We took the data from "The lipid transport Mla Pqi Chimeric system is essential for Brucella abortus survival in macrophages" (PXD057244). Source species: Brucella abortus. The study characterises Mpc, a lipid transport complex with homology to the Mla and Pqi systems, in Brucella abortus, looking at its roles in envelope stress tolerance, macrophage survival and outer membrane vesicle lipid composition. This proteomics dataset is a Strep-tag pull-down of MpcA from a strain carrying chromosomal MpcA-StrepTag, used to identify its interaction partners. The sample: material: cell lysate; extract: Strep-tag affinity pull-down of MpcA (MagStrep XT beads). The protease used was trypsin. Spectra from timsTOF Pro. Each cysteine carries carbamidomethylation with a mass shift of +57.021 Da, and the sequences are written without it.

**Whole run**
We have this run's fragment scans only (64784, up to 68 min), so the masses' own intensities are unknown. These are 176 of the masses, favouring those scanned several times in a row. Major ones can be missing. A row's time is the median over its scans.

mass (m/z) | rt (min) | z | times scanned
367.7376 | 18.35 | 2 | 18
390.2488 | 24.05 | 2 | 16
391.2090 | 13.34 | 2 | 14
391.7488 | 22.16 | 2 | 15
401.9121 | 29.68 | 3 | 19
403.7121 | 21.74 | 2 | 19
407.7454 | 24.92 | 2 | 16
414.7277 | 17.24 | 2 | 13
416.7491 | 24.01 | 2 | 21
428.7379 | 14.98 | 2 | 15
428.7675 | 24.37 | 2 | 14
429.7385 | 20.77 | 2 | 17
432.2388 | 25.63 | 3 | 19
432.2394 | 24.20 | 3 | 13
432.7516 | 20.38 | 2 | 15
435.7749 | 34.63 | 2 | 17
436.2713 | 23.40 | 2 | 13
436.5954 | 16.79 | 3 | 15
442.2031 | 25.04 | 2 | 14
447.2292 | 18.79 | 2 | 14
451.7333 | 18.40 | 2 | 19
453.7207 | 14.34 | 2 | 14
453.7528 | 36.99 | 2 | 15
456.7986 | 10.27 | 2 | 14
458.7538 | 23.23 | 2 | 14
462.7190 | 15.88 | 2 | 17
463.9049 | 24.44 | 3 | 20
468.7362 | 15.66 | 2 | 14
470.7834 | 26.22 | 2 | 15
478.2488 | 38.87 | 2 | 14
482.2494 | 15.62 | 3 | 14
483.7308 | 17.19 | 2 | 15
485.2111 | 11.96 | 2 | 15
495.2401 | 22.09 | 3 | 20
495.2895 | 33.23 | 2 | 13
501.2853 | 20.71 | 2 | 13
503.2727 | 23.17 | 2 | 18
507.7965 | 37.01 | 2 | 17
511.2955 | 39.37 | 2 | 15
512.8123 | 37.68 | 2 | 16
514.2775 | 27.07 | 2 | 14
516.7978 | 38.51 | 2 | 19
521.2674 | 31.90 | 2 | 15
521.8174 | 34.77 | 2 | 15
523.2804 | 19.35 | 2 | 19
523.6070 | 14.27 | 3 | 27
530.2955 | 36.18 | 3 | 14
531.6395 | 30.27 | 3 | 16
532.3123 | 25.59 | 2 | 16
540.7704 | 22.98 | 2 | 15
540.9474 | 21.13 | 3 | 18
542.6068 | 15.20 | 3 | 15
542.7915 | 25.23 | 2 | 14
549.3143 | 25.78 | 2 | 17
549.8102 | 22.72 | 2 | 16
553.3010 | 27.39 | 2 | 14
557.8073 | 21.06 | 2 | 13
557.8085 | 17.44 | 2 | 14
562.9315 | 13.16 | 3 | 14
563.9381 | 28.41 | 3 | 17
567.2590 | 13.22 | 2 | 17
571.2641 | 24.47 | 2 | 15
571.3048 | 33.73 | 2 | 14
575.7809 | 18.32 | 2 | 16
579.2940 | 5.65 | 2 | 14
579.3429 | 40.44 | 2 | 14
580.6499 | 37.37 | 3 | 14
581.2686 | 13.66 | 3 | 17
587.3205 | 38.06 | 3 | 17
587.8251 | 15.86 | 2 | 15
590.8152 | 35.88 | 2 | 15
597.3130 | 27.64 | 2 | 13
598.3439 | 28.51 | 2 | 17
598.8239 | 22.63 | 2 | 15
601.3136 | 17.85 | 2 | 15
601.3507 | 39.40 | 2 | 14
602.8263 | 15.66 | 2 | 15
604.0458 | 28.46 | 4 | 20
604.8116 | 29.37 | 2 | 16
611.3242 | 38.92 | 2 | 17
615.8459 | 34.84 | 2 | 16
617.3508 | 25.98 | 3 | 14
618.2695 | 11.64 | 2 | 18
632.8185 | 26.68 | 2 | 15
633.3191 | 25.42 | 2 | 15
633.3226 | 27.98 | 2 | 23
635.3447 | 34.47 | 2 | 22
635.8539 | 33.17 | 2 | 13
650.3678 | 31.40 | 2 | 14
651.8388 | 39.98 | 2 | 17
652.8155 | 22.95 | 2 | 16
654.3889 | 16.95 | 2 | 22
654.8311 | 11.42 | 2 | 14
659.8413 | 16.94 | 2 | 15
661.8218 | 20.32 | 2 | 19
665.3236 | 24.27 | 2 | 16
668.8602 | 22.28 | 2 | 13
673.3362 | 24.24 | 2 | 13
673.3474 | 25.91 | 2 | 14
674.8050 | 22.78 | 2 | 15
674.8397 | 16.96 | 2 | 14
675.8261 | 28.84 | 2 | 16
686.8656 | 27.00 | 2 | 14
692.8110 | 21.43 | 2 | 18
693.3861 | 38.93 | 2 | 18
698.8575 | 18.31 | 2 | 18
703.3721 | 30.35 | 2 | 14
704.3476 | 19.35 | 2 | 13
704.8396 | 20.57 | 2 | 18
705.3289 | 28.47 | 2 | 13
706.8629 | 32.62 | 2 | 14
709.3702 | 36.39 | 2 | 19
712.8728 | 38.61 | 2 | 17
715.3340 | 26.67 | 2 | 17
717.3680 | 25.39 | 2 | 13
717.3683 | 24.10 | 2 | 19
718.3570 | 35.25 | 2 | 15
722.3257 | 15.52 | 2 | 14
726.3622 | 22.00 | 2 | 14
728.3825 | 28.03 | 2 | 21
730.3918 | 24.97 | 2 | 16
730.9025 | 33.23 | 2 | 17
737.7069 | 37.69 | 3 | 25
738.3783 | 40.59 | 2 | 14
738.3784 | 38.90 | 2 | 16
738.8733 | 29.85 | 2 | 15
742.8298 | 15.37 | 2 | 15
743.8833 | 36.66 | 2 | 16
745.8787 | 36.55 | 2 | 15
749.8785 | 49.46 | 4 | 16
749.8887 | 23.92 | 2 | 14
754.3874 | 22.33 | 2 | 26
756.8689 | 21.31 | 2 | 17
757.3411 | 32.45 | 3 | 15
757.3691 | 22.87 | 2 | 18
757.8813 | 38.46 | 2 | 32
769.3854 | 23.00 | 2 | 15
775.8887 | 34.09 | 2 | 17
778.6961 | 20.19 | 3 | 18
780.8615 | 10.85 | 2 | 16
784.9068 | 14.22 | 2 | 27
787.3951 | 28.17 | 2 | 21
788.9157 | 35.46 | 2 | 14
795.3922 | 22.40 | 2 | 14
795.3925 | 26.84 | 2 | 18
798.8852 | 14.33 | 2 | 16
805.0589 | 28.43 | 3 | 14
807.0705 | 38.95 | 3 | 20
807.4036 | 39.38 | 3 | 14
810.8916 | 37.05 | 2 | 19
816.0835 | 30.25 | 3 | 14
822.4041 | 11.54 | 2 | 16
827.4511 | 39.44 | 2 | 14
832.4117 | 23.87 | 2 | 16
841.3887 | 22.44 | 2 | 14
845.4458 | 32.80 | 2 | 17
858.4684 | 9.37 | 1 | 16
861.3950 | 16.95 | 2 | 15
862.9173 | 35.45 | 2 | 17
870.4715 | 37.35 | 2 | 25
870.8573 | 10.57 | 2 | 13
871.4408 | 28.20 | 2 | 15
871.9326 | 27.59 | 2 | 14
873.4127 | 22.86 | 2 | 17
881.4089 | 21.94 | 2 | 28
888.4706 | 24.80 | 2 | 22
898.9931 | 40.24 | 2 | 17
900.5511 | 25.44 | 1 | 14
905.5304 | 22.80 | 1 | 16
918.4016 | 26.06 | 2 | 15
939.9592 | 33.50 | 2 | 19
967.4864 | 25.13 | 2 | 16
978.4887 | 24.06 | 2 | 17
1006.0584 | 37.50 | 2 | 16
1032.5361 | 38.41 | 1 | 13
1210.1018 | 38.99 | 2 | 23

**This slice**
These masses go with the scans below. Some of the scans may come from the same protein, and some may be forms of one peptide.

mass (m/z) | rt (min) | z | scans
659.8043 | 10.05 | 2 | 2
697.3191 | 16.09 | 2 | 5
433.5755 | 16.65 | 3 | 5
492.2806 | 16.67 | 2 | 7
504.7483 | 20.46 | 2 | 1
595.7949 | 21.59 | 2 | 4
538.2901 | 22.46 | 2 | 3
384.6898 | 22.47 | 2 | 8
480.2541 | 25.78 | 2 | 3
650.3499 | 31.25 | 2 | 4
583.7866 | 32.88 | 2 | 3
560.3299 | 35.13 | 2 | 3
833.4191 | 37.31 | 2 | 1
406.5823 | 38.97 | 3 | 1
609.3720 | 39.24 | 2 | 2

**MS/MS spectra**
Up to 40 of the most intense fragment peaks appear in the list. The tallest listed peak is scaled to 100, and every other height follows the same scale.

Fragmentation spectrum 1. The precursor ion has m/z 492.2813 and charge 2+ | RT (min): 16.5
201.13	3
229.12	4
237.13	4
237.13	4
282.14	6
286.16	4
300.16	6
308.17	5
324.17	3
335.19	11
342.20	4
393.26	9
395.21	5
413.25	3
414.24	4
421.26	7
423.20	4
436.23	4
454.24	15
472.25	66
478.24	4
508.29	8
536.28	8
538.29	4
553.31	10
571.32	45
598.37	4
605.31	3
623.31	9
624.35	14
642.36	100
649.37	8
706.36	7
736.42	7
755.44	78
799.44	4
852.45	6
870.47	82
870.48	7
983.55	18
Annotated peaks: 335.19 y3 | 472.25 y4 | 571.32 y5 | 286.16 y5++ | 642.36 y6 | 755.44 y7 | 870.47 y8 | 229.12 b2 | 342.20 b3 | 413.25 b4 | 649.37 b6 | 454.24 y4-H2O | 553.31 y5-H2O | 624.35 y6-H2O | 852.45 y8-H2O | 201.13 a2 | 983.55 precursor | 237.13 int(VH) | 300.16 int(DIA) | 324.17 int(VHS) | 395.21 int(AVHS) | 421.26 int(IAVH)
Sequences that fit:
1) IDIAVHSTK [99%]

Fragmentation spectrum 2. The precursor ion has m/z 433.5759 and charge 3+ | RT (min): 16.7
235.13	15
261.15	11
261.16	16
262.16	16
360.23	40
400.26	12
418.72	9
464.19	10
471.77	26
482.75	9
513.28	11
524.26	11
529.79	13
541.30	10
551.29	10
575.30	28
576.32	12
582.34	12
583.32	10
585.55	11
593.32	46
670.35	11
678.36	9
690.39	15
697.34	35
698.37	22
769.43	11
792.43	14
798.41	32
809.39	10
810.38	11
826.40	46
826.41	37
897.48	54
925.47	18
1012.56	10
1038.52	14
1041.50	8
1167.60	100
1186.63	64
Annotated peaks: 261.16 y3 | 360.23 y4 | 471.77 y9++ | 593.32 y11++ | 513.28 b4 | 769.43 y8-NH3 | 792.43 b7-H2O
Sequences that fit:
1) IQDRPLSEVGGK [90%]

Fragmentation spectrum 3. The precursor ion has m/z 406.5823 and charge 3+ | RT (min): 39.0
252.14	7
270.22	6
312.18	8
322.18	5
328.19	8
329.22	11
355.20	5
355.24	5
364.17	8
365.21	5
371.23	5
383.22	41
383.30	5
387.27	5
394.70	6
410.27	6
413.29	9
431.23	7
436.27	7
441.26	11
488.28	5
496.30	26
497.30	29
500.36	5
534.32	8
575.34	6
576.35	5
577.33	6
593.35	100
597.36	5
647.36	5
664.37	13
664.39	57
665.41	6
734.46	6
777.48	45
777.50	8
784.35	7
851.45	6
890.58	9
Annotated peaks: 312.18 y2 | 383.22 y3 | 496.30 y4 | 593.35 y5 | 664.39 y6 | 777.48 y7 | 328.19 b3
Sequences that fit:
1) IDVLLAPLAHR [99%]

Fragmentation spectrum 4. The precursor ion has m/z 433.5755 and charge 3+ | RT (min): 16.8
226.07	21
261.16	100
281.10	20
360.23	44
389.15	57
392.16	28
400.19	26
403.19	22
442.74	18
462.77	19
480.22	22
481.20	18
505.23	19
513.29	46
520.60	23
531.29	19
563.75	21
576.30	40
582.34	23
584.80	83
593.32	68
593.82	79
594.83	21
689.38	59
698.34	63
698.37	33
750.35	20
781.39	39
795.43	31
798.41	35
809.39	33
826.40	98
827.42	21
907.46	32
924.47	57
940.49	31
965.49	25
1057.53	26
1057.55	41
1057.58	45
Same precursor as scan 2 and at about the same time. Recurring here: that scan's b4, y3, y4 and y11++.
Annotated peaks: 261.16 y3 | 360.23 y4 | 576.30 y6 | 689.38 y7 | 1057.55 y10 | 593.32 y11++ | 513.29 b4 | 462.77 y9-H2O++ | 584.80 y11-NH3++ | 400.19 int(QDR) | 593.82 y11++ isotope
Sequences that fit:
1) IQDRPLSEVGGK [99%]

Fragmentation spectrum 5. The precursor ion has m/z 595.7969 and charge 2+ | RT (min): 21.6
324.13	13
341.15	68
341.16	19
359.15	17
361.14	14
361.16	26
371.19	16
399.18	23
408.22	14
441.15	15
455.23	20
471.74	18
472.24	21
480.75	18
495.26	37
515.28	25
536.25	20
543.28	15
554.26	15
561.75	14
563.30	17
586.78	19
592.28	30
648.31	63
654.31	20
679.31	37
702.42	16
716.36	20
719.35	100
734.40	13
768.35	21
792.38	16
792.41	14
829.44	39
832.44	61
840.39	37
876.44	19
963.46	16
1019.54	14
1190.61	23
Annotated peaks: 648.31 y5 | 719.35 y6 | 832.44 y7 | 480.75 y8++ | 359.15 b3 | 472.24 b4 | 543.28 b5 | 471.74 y8-H2O++ | 341.15 b3-H2O
Sequences that fit:
1) ETQIALACER [90%]
Probable co-eluting peptide: M[Oxidation]NVISNPGVDK [z=2] - 361.16 b3 | 515.28 y5 | 716.36 y7 | 829.44 y8

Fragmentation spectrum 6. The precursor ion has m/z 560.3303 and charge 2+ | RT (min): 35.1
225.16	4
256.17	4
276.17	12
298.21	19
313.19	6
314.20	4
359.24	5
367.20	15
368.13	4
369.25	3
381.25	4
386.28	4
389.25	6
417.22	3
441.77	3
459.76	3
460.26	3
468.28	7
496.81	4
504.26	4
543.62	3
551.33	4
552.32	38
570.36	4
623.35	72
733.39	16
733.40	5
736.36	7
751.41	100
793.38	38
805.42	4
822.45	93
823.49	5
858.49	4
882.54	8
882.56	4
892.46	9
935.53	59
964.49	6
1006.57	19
Annotated peaks: 276.17 y2 | 389.25 y3 | 552.32 y4 | 623.35 y5 | 751.41 y6 | 822.45 y7 | 935.53 y8 | 468.28 y8++ | 1006.57 y9 | 298.21 b3 | 369.25 b4 | 733.40 y6-H2O | 367.20 y6-H2O++ | 805.42 y7-NH3 | 459.76 y8-NH3++ | 551.33 precursor-H2O++ | 256.17 int(ALA) | 313.19 int(LAQ)
Sequences that fit:
1) LALAQAYLTR [99%]

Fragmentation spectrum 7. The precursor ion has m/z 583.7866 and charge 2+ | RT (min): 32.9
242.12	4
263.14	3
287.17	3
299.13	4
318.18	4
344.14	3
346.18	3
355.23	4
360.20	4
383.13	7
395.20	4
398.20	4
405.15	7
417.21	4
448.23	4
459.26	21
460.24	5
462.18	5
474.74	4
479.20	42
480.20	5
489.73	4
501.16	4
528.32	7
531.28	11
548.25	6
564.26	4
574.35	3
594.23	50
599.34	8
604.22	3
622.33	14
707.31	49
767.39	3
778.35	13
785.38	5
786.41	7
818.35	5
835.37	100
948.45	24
Annotated peaks: 479.20 y4 | 594.23 y5 | 707.31 y6 | 778.35 y7 | 835.37 y8 | 948.45 y9 | 474.74 y9++ | 405.15 y3-NH3 | 462.18 y4-NH3 | 818.35 y8-NH3 | 355.23 int(LGAL)
Sequences that fit:
1) AFLGALDGSCR [99%]

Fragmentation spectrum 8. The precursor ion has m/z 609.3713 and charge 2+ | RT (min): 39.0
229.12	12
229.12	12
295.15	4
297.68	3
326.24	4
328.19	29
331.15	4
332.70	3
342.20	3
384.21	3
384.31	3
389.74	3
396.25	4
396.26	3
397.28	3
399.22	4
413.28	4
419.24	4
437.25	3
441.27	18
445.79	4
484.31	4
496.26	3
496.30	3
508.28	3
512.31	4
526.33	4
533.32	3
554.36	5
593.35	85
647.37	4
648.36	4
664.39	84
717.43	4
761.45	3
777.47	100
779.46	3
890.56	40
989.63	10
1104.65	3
Same neutral mass as scan 3, in a different charge state and at about the same time. The peaks in common include that scan's b3, y4, y5, y6 and y7.
Annotated peaks: 496.30 y4 | 593.35 y5 | 664.39 y6 | 332.70 y6++ | 777.47 y7 | 890.56 y8 | 445.79 y8++ | 989.63 y9 | 1104.65 y10 | 229.12 b2 | 328.19 b3 | 441.27 b4 | 554.36 b5 | 295.15 y2-NH3 | 647.37 y6-NH3 | 326.24 int(VLL) | 397.28 int(VLLA) | 419.24 int(PLAH)
Sequences that fit:
1) IDVLLAPLAHR [99%]

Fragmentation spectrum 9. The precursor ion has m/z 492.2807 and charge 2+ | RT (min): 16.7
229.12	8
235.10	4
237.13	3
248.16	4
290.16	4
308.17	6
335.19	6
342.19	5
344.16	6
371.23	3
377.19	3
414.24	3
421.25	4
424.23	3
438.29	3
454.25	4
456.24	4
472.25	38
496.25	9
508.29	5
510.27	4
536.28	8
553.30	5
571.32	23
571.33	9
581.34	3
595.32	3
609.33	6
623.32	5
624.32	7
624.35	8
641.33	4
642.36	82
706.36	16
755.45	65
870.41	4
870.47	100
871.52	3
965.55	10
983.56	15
Same precursor as scan 1 and at about the same time. The peaks in common include scan 1's b2, y3, y4, y5, y6, y7 and y8.
Annotated peaks: 248.16 y2 | 335.19 y3 | 472.25 y4 | 571.32 y5 | 642.36 y6 | 755.45 y7 | 870.47 y8 | 229.12 b2 | 454.25 y4-H2O | 553.30 y5-H2O | 624.35 y6-H2O | 983.56 precursor | 237.13 int(VH) | 308.17 int(AVH) | 421.25 int(IAVH)
Sequences that fit:
1) IDIAVHSTK [99%]

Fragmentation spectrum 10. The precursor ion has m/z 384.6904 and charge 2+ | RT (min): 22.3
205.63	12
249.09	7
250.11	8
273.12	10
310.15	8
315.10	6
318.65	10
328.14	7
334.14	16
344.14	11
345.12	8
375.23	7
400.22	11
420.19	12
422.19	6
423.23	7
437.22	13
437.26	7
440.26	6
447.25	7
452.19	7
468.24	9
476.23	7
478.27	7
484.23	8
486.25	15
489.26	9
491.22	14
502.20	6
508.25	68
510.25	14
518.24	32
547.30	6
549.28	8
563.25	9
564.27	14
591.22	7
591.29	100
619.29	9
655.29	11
Annotated peaks: none made
Sequences that fit: none found

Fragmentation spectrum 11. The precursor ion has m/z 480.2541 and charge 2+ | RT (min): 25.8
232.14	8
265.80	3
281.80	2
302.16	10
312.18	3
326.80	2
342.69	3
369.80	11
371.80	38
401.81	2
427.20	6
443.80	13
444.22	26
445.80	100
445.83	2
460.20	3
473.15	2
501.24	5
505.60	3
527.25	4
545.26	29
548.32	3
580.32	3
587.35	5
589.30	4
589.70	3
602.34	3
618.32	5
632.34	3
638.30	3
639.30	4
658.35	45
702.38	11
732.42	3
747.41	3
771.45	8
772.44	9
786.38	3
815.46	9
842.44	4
Annotated peaks: 232.14 y2 | 444.22 y4 | 545.26 y5 | 658.35 y6 | 771.45 y7 | 302.16 b3 | 427.20 y4-NH3
Sequences that fit:
1) GMILTPDGR [99%]

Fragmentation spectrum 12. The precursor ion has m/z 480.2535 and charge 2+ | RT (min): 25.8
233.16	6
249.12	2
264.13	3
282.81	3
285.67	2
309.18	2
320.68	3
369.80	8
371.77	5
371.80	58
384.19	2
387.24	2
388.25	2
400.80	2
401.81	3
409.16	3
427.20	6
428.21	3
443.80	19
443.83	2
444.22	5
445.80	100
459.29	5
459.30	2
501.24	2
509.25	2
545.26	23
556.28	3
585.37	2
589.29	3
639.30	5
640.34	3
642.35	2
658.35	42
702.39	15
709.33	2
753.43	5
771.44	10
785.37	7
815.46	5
The same precursor as scan 11 and at about the same time. Shared peaks include scan 11's y4, y5, y6 and y7.
Annotated peaks: 444.22 y4 | 545.26 y5 | 658.35 y6 | 771.44 y7 | 427.20 y4-NH3 | 264.13 y5-H2O++ | 640.34 y6-H2O | 320.68 y6-H2O++ | 753.43 y7-H2O
Sequences that fit:
1) GMILTPDGR [99%]

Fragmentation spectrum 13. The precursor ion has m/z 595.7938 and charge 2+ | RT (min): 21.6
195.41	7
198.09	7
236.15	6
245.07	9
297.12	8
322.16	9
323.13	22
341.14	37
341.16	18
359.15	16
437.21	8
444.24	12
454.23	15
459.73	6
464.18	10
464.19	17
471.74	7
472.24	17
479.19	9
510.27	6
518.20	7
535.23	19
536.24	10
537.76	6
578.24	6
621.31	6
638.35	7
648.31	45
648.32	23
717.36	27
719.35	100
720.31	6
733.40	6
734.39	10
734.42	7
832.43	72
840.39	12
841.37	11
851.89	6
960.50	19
The same precursor as scan 5 and at about the same time. Shared peaks include that scan's b3, b4, y5, y6 and y7.
Annotated peaks: 464.19 y3 | 535.23 y4 | 648.31 y5 | 719.35 y6 | 832.43 y7 | 960.50 y8 | 359.15 b3 | 472.24 b4 | 518.20 y4-NH3 | 471.74 y8-H2O++ | 341.14 b3-H2O | 454.23 b4-H2O | 638.35 b6-H2O | 444.24 a4
Sequences that fit:
1) ETQIALACER [99%]

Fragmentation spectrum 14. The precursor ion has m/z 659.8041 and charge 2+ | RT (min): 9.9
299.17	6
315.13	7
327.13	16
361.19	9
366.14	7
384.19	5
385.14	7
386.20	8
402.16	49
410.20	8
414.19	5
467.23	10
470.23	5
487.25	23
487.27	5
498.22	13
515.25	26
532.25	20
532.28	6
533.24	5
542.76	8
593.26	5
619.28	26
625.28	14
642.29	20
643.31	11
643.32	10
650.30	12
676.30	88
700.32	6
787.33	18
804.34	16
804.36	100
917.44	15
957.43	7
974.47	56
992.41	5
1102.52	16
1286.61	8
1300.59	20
Annotated peaks: 361.19 y3 | 532.25 y5 | 619.28 y6 | 676.30 y7 | 804.36 y8 | 917.44 y9 | 974.47 y10 | 1102.52 y11 | 402.16 b4 | 515.25 b5 | 643.31 b6 | 700.32 b7 | 787.33 y8-NH3 | 957.43 y10-NH3 | 542.76 y11-H2O++ | 327.13 b3-H2O | 385.14 b4-NH3 | 498.22 b5-NH3 | 487.25 a5 | 299.17 int(QGL) | 386.20 int(LQGS)
Sequences that fit:
1) DTQGLQGSGNADR [99%]

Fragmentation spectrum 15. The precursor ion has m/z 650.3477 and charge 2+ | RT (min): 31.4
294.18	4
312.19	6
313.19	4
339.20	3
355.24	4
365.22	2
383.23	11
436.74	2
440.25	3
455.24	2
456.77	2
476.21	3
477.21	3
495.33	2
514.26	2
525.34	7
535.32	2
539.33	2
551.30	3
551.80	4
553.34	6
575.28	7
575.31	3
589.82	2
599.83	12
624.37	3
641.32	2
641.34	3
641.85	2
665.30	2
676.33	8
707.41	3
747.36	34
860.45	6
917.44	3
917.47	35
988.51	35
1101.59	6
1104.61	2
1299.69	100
Annotated peaks: 476.21 y4 | 575.28 y5 | 676.33 y6 | 747.36 y7 | 860.45 y8 | 917.47 y9 | 988.51 y10 | 1101.59 y11 | 551.30 y11++ | 599.83 y12++ | 312.19 b3 | 383.23 b4 | 440.25 b5 | 553.34 b6 | 624.37 b7 | 294.18 b3-H2O | 365.22 b4-H2O | 535.32 b6-H2O | 707.41 b8-H2O | 355.24 a4 | 525.34 a6 | 641.34 precursor-H2O++ | 1299.69 precursor | 313.19 int(AGLA) | 339.20 int(PIAG)
Sequences that fit:
1) TPIAGLATVEGDR [99%]

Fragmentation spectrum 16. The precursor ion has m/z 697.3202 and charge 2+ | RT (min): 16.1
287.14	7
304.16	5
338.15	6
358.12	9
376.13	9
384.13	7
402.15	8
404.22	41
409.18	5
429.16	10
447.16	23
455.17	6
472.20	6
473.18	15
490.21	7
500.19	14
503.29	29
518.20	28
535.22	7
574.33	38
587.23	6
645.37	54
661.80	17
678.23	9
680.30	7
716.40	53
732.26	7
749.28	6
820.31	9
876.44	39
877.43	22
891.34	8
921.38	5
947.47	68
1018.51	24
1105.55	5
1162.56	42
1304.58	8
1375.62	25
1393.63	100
Annotated peaks: 404.22 y4 | 503.29 y5 | 574.33 y6 | 645.37 y7 | 716.40 y8 | 876.44 y9 | 947.47 y10 | 1018.51 y11 | 1105.55 y12 | 1162.56 y13 | 661.80 y14++ | 376.13 b4 | 447.16 b5 | 518.20 b6 | 678.23 b7 | 749.28 b8 | 820.31 b9 | 891.34 b10 | 1304.58 y14-H2O | 358.12 b4-H2O | 429.16 b5-H2O | 500.19 b6-H2O | 490.21 a6 | 1393.63 precursor | 287.14 int(GSAA)
Sequences that fit:
1) ACGSAACAAAVSAAR [99%]

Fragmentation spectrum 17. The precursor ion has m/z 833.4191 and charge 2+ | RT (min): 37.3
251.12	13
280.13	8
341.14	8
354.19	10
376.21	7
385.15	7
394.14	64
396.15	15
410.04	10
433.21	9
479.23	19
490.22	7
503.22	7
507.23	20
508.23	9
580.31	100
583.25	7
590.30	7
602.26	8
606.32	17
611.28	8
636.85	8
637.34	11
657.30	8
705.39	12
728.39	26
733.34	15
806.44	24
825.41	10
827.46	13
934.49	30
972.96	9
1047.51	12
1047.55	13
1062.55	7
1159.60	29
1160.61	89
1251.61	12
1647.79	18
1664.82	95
Annotated peaks: 606.32 y6 | 705.39 y7 | 806.44 y8 | 934.49 y10 | 1062.55 y11 | 1159.60 y12 | 580.31 y12++ | 636.85 y13++ | 394.14 b3 | 251.12 a2 | 637.34 y13++ isotope
Sequences that fit:
1) FMDLPQGATVGSSSLR [90%]

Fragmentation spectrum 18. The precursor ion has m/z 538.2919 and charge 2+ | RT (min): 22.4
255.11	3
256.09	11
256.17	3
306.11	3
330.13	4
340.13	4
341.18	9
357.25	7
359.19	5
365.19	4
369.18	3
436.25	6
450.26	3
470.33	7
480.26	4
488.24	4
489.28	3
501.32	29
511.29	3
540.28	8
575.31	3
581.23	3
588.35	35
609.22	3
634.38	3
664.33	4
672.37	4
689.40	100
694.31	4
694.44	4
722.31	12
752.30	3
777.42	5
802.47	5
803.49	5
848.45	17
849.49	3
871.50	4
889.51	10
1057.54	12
Annotated peaks: 501.32 y5 | 588.35 y6 | 689.40 y7 | 802.47 y8 | 889.51 y9 | 672.37 y7-NH3 | 871.50 y9-H2O | 436.25 y9-H2O++ | 256.09 b3-H2O | 369.18 b4-H2O | 256.17 int(AAI)
Sequences that fit:
1) ADSITSAAAIR [99%]

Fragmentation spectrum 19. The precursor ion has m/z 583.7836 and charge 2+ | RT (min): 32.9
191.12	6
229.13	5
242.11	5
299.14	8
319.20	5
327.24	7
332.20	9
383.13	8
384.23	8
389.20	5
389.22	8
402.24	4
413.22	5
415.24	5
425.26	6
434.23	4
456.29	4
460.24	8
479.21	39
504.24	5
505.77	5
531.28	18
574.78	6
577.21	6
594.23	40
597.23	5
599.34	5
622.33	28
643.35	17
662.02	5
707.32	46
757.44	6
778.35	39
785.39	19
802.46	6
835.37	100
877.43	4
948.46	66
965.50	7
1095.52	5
Same precursor as scan 7 and at about the same time. The peaks in common include that scan's y4, y5, y6, y7, y8 and y9.
Annotated peaks: 479.21 y4 | 594.23 y5 | 707.32 y6 | 778.35 y7 | 835.37 y8 | 948.46 y9 | 1095.52 y10 | 332.20 b3 | 389.22 b4 | 577.21 y5-NH3 | 191.12 a2 | 574.78 precursor-H2O++
Sequences that fit:
1) AFLGALDGSCR [99%]

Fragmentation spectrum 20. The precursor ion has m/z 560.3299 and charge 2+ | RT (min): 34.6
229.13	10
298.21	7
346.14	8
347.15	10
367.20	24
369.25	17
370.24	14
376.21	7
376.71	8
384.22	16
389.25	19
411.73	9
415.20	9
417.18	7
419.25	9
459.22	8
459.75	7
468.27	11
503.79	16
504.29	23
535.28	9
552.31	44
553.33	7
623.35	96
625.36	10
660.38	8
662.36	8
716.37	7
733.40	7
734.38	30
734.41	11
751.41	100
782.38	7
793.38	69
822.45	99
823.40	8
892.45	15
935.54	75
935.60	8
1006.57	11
The same precursor as scan 6. Recurring here: scan 6's y3, y4, y5, y6, y7, y8, y8++ and y9.
Annotated peaks: 389.25 y3 | 552.31 y4 | 623.35 y5 | 751.41 y6 | 376.21 y6++ | 822.45 y7 | 411.73 y7++ | 935.54 y8 | 468.27 y8++ | 1006.57 y9 | 503.79 y9++ | 298.21 b3 | 369.25 b4 | 535.28 y4-NH3 | 733.40 y6-H2O | 734.38 y6-NH3 | 367.20 y6-H2O++ | 459.75 y8-NH3++
Sequences that fit:
1) LALAQAYLTR [99%]

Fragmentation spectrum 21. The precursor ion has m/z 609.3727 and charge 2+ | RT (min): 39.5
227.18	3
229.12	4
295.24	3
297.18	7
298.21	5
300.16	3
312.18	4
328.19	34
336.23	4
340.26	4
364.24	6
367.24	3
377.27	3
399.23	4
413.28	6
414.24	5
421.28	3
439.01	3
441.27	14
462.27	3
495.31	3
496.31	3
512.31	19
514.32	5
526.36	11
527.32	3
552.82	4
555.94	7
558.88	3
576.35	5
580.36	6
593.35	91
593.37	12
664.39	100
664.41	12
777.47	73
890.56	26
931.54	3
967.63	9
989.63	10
Same precursor as scan 8. Shared peaks include that scan's b2, b3, b4, y5, y6, y7, y8 and y9.
Annotated peaks: 312.18 y2 | 593.35 y5 | 297.18 y5++ | 664.39 y6 | 777.47 y7 | 890.56 y8 | 989.63 y9 | 495.31 y9++ | 552.82 y10++ | 229.12 b2 | 328.19 b3 | 441.27 b4 | 413.28 a4 | 227.18 int(LL) | 298.21 int(LLA)
Sequences that fit:
1) IDVLLAPLAHR [99%]

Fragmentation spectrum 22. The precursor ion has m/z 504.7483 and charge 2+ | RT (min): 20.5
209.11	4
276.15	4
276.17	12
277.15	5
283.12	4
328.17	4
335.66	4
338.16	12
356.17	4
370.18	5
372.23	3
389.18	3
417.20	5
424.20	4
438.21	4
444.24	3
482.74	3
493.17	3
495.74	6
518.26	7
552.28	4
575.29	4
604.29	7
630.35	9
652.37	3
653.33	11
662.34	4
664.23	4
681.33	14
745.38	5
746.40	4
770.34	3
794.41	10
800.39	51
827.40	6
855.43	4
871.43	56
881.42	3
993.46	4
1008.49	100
Annotated peaks: 276.17 y2 | 552.28 y4 | 653.33 y5 | 800.39 y6 | 871.43 y7 | 209.11 b2 | 356.17 b3 | 604.29 b5 | 338.16 b3-H2O | 328.17 a3 | 495.74 precursor-H2O++ | 1008.49 precursor
Sequences that fit:
1) HAFTFETR [99%]

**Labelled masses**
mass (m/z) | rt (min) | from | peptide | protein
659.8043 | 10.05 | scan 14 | DTQGLQGSGNADR | dapF
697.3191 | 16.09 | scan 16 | ACGSAACAAAVSAAR | dapF
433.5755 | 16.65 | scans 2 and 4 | IQDRPLSEVGGK | hemC
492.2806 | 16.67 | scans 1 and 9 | IDIAVHSTK | hemC
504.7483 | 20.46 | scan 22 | HAFTFETR | dapF
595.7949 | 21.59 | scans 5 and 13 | ETQIALACER | hemC
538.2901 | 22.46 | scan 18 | ADSITSAAAIR | dapF
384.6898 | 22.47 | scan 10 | unknown | -
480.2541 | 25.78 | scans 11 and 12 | GMILTPDGR | hemC
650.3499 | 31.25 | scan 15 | TPIAGLATVEGDR | hemC
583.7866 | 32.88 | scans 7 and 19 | AFLGALDGSCR | hemC
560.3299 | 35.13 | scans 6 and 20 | LALAQAYLTR | hemC
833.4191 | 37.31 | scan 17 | FMDLPQGATVGSSSLR | hemC
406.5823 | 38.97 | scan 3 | IDVLLAPLAHR | hemC
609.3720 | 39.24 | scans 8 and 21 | IDVLLAPLAHR | hemC

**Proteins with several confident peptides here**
- Scans 1, 2, 3, 4, 5, 6, 7, 8, 9, 11, 12, 13, 15, 17, 19, 20 and 21: 9 peptides of Porphobilinogen deaminase (hemC, Q57B08). These scans cover residues 20-29, 55-66, 82-90, 123-138, 219-263 and 268-276 of its 314 residues.
- Scans 14, 16, 18 and 22: 4 peptides of Diaminopimelate epimerase (dapF, Q57AW6). These scans cover residues 26-36, 94-101, 223-237 and 288-300 of its 303 residues.